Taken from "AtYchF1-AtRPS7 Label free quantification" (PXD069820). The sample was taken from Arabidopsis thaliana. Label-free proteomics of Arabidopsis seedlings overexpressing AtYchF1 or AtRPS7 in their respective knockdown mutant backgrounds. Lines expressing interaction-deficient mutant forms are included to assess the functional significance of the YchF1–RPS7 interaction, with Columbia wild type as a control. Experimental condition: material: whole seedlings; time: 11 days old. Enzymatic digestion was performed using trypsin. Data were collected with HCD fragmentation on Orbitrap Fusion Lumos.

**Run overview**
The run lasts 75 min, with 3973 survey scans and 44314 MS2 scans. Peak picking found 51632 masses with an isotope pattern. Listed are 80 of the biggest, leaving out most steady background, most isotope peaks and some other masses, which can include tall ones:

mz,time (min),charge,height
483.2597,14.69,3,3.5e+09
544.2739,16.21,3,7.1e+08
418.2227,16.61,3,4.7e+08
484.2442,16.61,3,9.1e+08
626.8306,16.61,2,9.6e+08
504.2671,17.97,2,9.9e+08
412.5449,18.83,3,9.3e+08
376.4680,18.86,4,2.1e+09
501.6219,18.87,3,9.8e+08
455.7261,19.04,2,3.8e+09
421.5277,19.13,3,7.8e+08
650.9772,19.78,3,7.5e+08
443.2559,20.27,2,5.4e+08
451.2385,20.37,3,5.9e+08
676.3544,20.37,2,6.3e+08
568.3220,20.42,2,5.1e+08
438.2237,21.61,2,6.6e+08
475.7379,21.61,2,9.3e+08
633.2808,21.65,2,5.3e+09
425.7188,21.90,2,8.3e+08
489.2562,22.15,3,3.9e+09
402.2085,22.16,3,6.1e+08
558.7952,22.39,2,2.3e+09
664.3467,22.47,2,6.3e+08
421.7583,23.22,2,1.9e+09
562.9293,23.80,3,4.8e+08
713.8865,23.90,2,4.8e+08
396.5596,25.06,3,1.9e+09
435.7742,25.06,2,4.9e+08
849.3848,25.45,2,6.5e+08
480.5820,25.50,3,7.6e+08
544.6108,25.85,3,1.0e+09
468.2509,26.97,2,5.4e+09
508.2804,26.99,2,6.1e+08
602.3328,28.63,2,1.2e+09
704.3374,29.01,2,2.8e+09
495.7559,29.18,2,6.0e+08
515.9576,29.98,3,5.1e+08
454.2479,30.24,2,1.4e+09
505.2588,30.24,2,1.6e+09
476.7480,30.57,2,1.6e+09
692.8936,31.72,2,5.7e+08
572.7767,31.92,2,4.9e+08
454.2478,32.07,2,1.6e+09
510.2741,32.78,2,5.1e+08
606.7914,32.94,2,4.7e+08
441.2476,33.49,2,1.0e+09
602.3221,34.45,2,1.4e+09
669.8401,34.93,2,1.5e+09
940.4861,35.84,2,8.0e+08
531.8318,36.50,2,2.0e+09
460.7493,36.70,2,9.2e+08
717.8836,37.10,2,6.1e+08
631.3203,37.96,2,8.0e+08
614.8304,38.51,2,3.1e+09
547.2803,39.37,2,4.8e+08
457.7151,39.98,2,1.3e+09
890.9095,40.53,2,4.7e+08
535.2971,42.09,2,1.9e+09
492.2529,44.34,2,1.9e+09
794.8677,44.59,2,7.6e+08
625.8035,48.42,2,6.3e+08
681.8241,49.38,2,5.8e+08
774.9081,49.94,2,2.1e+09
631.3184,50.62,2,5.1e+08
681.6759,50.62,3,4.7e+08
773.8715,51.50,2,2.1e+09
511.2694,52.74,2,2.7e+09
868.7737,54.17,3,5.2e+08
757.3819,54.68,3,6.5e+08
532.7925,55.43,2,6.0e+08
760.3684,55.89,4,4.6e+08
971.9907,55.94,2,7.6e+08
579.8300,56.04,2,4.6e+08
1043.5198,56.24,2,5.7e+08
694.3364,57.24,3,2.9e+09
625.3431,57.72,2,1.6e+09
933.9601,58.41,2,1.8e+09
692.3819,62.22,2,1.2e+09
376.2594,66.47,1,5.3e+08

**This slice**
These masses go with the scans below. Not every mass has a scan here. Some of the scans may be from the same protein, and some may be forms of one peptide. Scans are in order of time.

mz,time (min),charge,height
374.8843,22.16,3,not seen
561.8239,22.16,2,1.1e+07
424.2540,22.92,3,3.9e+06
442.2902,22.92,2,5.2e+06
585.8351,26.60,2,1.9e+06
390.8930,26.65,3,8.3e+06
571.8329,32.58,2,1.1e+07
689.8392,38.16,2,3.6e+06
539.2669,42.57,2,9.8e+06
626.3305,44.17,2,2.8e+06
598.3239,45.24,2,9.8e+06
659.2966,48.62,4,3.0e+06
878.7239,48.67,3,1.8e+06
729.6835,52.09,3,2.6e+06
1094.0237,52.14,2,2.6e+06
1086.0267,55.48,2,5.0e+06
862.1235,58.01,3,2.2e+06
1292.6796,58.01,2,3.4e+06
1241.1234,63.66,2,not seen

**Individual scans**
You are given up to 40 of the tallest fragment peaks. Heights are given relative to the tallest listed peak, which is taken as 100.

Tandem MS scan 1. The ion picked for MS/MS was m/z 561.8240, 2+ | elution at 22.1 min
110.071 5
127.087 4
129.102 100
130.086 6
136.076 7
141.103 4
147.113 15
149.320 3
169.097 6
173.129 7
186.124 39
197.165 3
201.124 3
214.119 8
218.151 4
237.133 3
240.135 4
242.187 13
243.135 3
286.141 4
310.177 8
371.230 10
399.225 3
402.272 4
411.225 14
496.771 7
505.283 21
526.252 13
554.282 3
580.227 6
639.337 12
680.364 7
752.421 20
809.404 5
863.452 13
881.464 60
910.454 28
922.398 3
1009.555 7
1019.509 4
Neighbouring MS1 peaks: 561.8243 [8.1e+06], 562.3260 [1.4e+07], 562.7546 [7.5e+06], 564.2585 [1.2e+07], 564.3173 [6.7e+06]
Best match: LKELIDTYK
Confidence: near certain
Source protein: Assimilatory sulfite reductase (ferredoxin), chloroplastic (SIR, Q9LZ66)
Assignments:
147.113: y1
310.177: y2
411.225: y3
526.252: y4
639.337: y5
752.421: y6
881.464: y7
1009.555: y8
505.283: y8^2
242.187: b2
371.230: b3
129.102: y1-H2O
130.086: y1-NH3
863.452: y7-H2O
496.771: y8-NH3^2
243.135: EL internal
136.076: Imm-Y

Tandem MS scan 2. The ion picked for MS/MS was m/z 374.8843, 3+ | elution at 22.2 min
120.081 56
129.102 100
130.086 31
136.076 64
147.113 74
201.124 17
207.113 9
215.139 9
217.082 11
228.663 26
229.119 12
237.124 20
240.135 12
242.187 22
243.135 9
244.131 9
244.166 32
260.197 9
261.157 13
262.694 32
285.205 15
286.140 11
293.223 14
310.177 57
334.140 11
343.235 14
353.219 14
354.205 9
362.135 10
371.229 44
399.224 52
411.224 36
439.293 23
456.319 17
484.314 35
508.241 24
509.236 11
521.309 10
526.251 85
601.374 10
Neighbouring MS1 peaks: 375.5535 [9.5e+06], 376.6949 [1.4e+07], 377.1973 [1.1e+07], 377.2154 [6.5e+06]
Same neutral mass as scan 1, at another charge and at about the same time. Recurring here: that scan's b2, b3, y1, y2, y3 and y4.
Best match: LKELIDTYK
Confidence: near certain
Source protein: Assimilatory sulfite reductase (ferredoxin), chloroplastic (SIR, Q9LZ66)
Assignments:
147.113: y1
310.177: y2
411.224: y3
526.251: y4
242.187: b2
371.229: b3
484.314: b4
129.102: y1-H2O
130.086: y1-NH3
508.241: y4-H2O
353.219: b3-H2O
354.205: b3-NH3
343.235: a3
456.319: a4
201.124: ID-CO internal
215.139: EL-CO internal
217.082: DT internal
229.119: ID internal
243.135: EL internal
136.076: Imm-Y

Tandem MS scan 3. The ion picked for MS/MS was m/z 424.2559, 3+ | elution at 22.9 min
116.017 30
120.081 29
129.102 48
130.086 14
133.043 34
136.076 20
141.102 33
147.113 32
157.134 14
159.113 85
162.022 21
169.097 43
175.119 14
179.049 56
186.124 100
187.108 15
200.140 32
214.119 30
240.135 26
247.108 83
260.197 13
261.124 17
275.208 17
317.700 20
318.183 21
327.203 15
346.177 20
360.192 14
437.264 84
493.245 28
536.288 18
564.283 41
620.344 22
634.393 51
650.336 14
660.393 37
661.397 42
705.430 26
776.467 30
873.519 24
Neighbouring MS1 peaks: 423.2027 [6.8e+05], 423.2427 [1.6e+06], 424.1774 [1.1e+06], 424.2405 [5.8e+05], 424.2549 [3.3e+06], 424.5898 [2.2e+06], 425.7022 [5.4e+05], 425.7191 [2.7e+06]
Best match: NVLAPAAPYVKK
Confidence: near certain
Source protein: Assimilatory sulfite reductase (ferredoxin), chloroplastic (SIR, Q9LZ66)
Assignments:
147.113: y1
275.208: y2
634.393: y5
317.700: y5^2
705.430: y6
776.467: y7
873.519: y8
437.264: y8^2
214.119: b2
327.203: b3
129.102: y1-H2O
130.086: y1-NH3
620.344: b7-NH3
186.124: a2
240.135: APA internal
360.192: PYV internal
136.076: Imm-Y

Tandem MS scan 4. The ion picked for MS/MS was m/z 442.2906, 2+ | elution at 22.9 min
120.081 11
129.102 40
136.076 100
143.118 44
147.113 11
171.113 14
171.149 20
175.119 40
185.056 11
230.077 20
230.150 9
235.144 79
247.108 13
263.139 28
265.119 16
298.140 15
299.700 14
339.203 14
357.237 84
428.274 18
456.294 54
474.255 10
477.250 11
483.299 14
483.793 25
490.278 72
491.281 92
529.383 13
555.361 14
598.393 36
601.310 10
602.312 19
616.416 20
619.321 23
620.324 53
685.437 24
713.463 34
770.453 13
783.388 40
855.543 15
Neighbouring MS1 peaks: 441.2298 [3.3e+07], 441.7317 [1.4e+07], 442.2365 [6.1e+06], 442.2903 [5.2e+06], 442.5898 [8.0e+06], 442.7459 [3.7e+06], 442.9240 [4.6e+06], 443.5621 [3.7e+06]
Best match: GIPSILKR
Confidence: likely
Source protein: Assimilatory sulfite reductase (ferredoxin), chloroplastic (SIR, Q9LZ66), if the peptide is right
Assignments:
175.119: y1
529.383: y4
616.416: y5
713.463: y6
357.237: y6^2
171.113: b2
143.118: a2

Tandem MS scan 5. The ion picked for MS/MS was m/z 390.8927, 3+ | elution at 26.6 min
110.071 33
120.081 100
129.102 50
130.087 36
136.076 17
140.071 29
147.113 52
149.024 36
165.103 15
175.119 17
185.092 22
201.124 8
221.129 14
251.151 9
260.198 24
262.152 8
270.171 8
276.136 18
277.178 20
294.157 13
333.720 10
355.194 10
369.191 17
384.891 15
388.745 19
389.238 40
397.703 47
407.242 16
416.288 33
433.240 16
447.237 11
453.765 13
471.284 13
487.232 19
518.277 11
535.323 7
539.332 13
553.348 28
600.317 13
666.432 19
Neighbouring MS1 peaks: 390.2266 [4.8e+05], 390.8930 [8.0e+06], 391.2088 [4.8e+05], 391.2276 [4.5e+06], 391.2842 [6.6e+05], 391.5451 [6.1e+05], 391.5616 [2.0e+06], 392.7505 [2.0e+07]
Best match: QTFQLHGVLK
Confidence: near certain
Source protein: Assimilatory sulfite reductase (ferredoxin), chloroplastic (SIR, Q9LZ66)
Assignments:
147.113: y1
260.198: y2
416.288: y4
553.348: y5
277.178: y5^2
666.432: y6
333.720: y6^2
471.284: y8^2
129.102: y1-H2O
130.087: y1-NH3
389.238: y7-NH3^2
487.232: b4-H2O
600.317: b5-H2O
369.191: b6-H2O^2
397.703: b7-H2O^2
447.237: b8-H2O^2
384.891: precursor-H2O^3
251.151: LH internal
276.136: FQ internal
294.157: HGV internal
407.242: LHGV internal
110.071: Imm-H
120.081: Imm-F

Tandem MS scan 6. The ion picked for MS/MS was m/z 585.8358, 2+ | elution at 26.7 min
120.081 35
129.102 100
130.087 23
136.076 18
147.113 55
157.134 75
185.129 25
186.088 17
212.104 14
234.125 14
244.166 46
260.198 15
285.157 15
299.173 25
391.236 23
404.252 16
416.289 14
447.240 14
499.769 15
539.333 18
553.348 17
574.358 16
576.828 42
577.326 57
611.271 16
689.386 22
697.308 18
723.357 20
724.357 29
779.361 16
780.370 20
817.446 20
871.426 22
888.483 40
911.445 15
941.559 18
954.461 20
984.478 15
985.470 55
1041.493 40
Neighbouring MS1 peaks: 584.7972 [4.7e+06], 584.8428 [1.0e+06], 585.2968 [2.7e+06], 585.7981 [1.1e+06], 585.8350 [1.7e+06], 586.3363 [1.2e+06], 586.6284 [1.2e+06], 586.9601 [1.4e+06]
The same neutral mass as scan 5, in a different charge state and at about the same time. The peaks in common include that scan's y1, y2, y4 and y5.
Best match: QTFQLHGVLK
Confidence: near certain
Source protein: Assimilatory sulfite reductase (ferredoxin), chloroplastic (SIR, Q9LZ66)
Assignments:
147.113: y1
260.198: y2
416.289: y4
553.348: y5
941.559: y8
129.102: y1-H2O
130.087: y1-NH3
212.104: b2-H2O
447.240: b8-H2O^2
576.828: precursor-H2O^2
577.326: precursor-NH3^2
120.081: Imm-F

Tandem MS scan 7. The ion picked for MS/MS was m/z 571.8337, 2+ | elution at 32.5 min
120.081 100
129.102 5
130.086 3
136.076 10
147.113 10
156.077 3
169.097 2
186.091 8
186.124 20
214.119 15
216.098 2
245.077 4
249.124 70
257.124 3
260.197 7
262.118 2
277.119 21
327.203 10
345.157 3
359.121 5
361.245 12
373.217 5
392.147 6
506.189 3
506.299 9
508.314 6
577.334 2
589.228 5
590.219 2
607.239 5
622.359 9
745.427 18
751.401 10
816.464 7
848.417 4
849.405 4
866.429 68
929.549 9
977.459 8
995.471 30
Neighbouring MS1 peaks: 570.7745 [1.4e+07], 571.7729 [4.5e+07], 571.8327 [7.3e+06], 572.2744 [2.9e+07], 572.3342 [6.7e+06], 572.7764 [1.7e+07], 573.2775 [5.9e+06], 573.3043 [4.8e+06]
Against scan 3, this peptide measures about 128.09 Da lighter. Shared peaks include that scan's b2, b3 and y1. Shifted by that mass, divided by the ion's charge: that scan's y5 to 506.299 (y4 here), y6 to 577.334 (y5 here), y8 to 745.427 (y7 here), y8^2 to 373.217 (y7^2 here).
Best match: NVLAPAAPYVK
Confidence: near certain
Source protein: Assimilatory sulfite reductase (ferredoxin), chloroplastic (SIR, Q9LZ66)
Assignments:
147.113: y1
506.299: y4
577.334: y5
745.427: y7
373.217: y7^2
816.464: y8
929.549: y9
214.119: b2
327.203: b3
129.102: y1-H2O
130.086: y1-NH3
186.124: a2
136.076: Imm-Y
Probable second peptide in the scan: FEDENFTLK, charge 2, m/z 571.77; its peaks: y2 260.197, b2 277.119, y3 361.245, b3 392.147, y4 508.314, y5 622.359, y6 751.401, y7 866.429, y8 995.471

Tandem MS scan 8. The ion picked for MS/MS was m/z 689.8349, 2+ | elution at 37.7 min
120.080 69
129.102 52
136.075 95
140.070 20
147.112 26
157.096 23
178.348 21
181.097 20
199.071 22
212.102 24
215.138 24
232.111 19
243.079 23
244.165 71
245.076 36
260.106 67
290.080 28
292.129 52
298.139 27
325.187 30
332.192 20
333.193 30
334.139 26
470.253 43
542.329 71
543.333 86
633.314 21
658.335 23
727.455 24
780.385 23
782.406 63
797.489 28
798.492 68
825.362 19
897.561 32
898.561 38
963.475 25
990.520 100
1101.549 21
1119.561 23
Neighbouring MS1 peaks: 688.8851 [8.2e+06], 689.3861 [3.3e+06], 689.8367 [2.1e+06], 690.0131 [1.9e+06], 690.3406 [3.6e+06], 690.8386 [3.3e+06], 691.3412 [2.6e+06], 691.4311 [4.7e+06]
Best match: VC(cam)EPLFYHWK
Confidence: near certain
Source protein: Assimilatory sulfite reductase (ferredoxin), chloroplastic (SIR, Q9LZ66)
Assignments:
147.112: y1
333.193: y2
470.253: y3
633.314: y4
780.385: y5
990.520: y7
1119.561: y8
260.106: b2
129.102: y1-H2O
1101.549: y8-H2O
232.111: a2
658.335: PLFYH internal
120.080: Imm-F
136.075: Imm-Y

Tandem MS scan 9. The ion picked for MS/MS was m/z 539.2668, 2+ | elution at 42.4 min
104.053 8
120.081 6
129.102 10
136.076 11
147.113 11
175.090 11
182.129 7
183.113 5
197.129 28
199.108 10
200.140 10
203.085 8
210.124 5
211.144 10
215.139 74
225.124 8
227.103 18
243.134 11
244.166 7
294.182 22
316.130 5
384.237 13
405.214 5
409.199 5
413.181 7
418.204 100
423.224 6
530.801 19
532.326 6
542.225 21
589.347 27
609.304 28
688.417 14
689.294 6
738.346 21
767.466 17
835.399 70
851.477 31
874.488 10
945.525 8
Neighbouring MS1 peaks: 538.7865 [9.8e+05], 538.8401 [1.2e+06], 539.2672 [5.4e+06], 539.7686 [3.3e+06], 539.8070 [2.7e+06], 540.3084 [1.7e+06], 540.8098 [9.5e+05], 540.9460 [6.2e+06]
Best match: ELPEWEFK
Confidence: near certain
Source protein: Assimilatory sulfite reductase (ferredoxin), chloroplastic (SIR, Q9LZ66)
Assignments:
147.113: y1
294.182: y2
423.224: y3
609.304: y4
738.346: y5
835.399: y6
418.204: y6^2
243.134: b2
129.102: y1-H2O
405.214: y3-H2O
409.199: y6-H2O^2
225.124: b2-H2O
215.139: a2
199.108: PE-CO internal
211.144: LP internal
227.103: PE internal
316.130: EW internal
413.181: PEW internal
542.225: PEWE internal
689.294: PEWEF internal
120.081: Imm-F
Probable second peptide in the scan: QVYVGPFLR, charge 2, m/z 539.81; its peaks: y4 532.326, y5 589.347, y6 688.417, y7 851.477

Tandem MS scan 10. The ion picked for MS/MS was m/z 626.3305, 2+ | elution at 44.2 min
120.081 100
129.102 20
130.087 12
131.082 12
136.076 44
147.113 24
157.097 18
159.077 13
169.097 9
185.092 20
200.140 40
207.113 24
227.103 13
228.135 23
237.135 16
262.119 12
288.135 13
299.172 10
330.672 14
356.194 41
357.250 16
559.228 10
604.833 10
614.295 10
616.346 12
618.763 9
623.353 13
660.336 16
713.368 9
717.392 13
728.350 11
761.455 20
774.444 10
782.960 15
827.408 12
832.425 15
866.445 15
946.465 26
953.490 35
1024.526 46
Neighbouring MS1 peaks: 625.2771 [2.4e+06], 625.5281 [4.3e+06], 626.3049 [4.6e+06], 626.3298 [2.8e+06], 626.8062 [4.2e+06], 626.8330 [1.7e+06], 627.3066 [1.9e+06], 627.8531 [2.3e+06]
Best match: NLAGC(cam)IAYLTR
Confidence: toss-up
Source protein: Non-specific lipid-transfer protein 2 (LTP2, Q9S7I3), if the peptide is right
Assignments:
623.353: y5
953.490: y8
1024.526: y9
228.135: b2
299.172: b3
356.194: b4
200.140: a2
136.076: Imm-Y

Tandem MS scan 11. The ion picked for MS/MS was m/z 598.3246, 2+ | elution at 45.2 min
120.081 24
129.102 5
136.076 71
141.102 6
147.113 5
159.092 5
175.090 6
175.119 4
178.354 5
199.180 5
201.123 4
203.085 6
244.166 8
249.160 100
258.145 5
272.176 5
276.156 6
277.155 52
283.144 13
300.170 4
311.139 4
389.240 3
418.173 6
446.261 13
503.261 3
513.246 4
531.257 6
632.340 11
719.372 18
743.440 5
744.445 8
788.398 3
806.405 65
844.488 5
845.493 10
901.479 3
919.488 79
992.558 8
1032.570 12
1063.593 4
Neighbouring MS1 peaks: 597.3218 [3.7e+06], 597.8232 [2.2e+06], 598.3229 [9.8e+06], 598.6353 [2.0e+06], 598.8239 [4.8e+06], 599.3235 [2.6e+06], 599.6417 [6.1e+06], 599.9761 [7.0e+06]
Best match: YLISSWGIEK
Confidence: near certain
Source protein: Assimilatory sulfite reductase (ferredoxin), chloroplastic (SIR, Q9LZ66)
Assignments:
147.113: y1
276.156: y2
389.240: y3
446.261: y4
632.340: y5
719.372: y6
806.405: y7
919.488: y8
1032.570: y9
277.155: b2
129.102: y1-H2O
258.145: y2-H2O
788.398: y7-H2O
901.479: y8-H2O
249.160: a2
201.123: IS internal
418.173: SSWG internal
136.076: Imm-Y
159.092: Imm-W

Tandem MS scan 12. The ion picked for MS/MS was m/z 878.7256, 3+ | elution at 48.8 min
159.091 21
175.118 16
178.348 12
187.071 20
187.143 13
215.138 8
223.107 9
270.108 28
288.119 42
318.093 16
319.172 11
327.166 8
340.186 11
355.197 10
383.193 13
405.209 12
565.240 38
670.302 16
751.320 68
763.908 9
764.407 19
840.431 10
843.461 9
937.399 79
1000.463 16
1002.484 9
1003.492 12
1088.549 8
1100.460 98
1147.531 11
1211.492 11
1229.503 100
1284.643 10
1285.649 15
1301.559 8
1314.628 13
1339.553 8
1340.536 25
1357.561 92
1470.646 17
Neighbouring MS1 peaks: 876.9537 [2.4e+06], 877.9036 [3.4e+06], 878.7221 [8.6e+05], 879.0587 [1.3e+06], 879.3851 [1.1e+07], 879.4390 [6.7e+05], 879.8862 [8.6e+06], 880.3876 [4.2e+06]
Best match: SYLGWHEQGDGAWFC(cam)GLHVDSGR
Confidence: very likely
Source protein: Assimilatory sulfite reductase (ferredoxin), chloroplastic (SIR, Q9LZ66)
Assignments:
175.118: y1
319.172: y3
840.431: y8
1000.463: y9
1147.531: y10
1301.559: b12
937.399: y17-NH3^2
223.107: a2
159.091: Imm-W
Probable second peptide in the scan: GETLQEYWWC(cam)TER, charge 2, m/z 879.39; its peaks: b2 187.071, b3 288.119, y3 405.209, y4 565.240, y5 751.320, y7 1100.460, y8 1229.503, y9 1357.561, y10 1470.646

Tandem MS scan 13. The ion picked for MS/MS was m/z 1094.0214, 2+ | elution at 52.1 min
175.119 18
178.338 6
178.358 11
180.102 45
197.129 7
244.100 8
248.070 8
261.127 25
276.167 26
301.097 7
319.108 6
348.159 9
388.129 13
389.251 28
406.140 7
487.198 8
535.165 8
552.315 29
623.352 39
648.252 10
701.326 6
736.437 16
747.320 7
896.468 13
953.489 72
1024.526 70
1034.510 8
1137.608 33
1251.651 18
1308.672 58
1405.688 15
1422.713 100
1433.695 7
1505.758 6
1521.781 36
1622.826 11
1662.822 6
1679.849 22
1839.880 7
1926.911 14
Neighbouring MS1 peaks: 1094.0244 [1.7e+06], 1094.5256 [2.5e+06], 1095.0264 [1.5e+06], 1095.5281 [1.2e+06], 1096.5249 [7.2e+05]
Best match: LM(ox)SC(cam)GTVNGNLAGC(cam)IAYLTR
Confidence: near certain
Source protein: Non-specific lipid-transfer protein 2 (LTP2, Q9S7I3)
Assignments:
175.119: y1
276.167: y2
389.251: y3
552.315: y4
623.352: y5
736.437: y6
896.468: y7
953.489: y8
1024.526: y9
1137.608: y10
1251.651: y11
1308.672: y12
1422.713: y13
1521.781: y14
1622.826: y15
1679.849: y16
1839.880: y17
1926.911: y18
261.127: b2
348.159: b3
1405.688: y13-NH3
1662.822: y16-NH3
197.129: b2-CH4SO
648.252: b6-H2O
701.326: b7-CH4SO
747.320: b7-H2O
248.070: SC(cam) internal
301.097: C(cam)GT-H2O internal
319.108: C(cam)GT internal
406.140: SC(cam)GT internal

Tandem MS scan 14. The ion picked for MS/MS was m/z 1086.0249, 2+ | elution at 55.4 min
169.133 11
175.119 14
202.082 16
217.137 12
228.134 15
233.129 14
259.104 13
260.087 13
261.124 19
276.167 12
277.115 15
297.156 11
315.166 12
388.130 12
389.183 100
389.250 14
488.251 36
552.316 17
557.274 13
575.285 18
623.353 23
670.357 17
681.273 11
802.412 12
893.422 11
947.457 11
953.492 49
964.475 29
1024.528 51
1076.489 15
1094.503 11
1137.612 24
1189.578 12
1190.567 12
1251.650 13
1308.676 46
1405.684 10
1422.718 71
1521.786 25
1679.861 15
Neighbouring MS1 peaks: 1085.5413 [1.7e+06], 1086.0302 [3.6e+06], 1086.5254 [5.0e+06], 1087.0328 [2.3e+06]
Compared with scan 13, the neutral mass is about 15.99 Da lighter. Recurring here: that scan's y8, y9, y10, y11, y12, y13, y14 and y16.
Best match: LMSC(cam)GTVNGNLAGC(cam)IAYLTR
Confidence: near certain
Source protein: Non-specific lipid-transfer protein 2 (LTP2, Q9S7I3)
Assignments:
175.119: y1
276.167: y2
389.250: y3
552.316: y4
623.353: y5
953.492: y8
1024.528: y9
1137.612: y10
1251.650: y11
1308.676: y12
1422.718: y13
1521.786: y14
1679.861: y16
1405.684: y13-NH3
217.137: a2
228.134: NL internal
297.156: TVN-H2O internal
315.166: TVN internal

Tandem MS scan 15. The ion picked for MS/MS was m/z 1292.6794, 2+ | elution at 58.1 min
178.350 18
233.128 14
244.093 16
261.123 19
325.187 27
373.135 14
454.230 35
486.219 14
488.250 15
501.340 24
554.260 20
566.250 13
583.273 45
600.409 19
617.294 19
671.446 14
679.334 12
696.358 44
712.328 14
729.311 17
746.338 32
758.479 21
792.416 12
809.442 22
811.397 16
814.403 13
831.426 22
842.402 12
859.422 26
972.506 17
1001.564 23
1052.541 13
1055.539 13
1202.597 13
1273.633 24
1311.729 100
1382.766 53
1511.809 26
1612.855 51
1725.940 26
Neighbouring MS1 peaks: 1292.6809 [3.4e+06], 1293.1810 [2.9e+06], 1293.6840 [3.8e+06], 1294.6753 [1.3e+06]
Best match: YPLNEELLTEAPNVNESAVQLIK
Confidence: near certain
Source protein: Assimilatory sulfite reductase (ferredoxin), chloroplastic (SIR, Q9LZ66)
Assignments:
501.340: y4
600.409: y5
671.446: y6
758.479: y7
1001.564: y9
1311.729: y12
1382.766: y13
1511.809: y14
1612.855: y15
1725.940: y16
261.123: b2
488.250: b4
617.294: b5
746.338: b6
859.422: b7
972.506: b8
1202.597: b10
1273.633: b11
729.311: b6-NH3
842.402: b7-NH3
1055.539: b9-H2O
233.128: a2
831.426: a7
244.093: NE internal
325.187: PLN internal
373.135: NEE internal
454.230: PLNE internal
486.219: LNEE internal
554.260: PNVNE internal
583.273: PLNEE internal
696.358: PLNEEL internal

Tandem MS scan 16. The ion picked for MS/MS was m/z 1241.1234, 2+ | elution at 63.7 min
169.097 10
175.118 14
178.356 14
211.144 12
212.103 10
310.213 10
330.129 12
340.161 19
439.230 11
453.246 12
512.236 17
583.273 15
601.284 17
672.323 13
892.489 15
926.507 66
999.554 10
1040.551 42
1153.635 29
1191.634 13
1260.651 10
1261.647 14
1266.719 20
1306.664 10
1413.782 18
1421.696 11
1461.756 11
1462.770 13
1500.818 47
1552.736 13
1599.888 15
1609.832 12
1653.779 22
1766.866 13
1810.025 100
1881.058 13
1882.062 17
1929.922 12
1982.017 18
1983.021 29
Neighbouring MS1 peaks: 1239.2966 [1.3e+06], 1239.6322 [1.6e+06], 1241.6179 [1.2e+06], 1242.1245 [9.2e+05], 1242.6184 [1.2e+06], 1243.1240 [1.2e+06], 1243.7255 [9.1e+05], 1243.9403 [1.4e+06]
Best match: VPNQLYLTMDDLADEFGIGTLR
Confidence: very likely
Source protein: Assimilatory sulfite reductase (ferredoxin), chloroplastic (SIR, Q9LZ66)
Assignments:
175.118: y1
892.489: y8
1191.634: y11
1306.664: y12
1421.696: y13
1552.736: y14
1653.779: y15
1766.866: y16
1929.922: y17
439.230: b4

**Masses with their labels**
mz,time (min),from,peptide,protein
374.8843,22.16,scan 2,LKELIDTYK,SIR
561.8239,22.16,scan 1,LKELIDTYK,SIR
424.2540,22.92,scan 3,NVLAPAAPYVKK,SIR
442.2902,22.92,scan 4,GIPSILKR (uncertain),"SIR, if the peptide is right"
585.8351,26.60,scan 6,QTFQLHGVLK,SIR
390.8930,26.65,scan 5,QTFQLHGVLK,SIR
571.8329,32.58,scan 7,NVLAPAAPYVK,SIR
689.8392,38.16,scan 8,VC(cam)EPLFYHWK,SIR
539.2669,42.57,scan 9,ELPEWEFK,SIR
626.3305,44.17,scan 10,NLAGC(cam)IAYLTR (uncertain),"LTP2, if the peptide is right"
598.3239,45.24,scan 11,YLISSWGIEK,SIR
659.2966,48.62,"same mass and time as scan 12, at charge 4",SYLGWHEQGDGAWFC(cam)GLHVDSGR,SIR
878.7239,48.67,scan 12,SYLGWHEQGDGAWFC(cam)GLHVDSGR,SIR
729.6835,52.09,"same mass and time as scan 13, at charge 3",LM(ox)SC(cam)GTVNGNLAGC(cam)IAYLTR,LTP2
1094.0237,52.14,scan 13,LM(ox)SC(cam)GTVNGNLAGC(cam)IAYLTR,LTP2
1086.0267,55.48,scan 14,LMSC(cam)GTVNGNLAGC(cam)IAYLTR,LTP2
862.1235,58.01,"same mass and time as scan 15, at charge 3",YPLNEELLTEAPNVNESAVQLIK,SIR
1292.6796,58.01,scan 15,YPLNEELLTEAPNVNESAVQLIK,SIR
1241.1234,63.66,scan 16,VPNQLYLTMDDLADEFGIGTLR,SIR

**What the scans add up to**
- Scans 1, 2, 3, 5, 6, 7, 8, 9, 11, 12, 15 and 16: 10 peptides of Assimilatory sulfite reductase (ferredoxin), chloroplastic (SIR, Q9LZ66). These scans cover residues 89-111, 142-163, 168-177, 204-215, 380-389, 407-437, 600-609 and 630-638 of its 642 residues. Scan 4 may belong here too.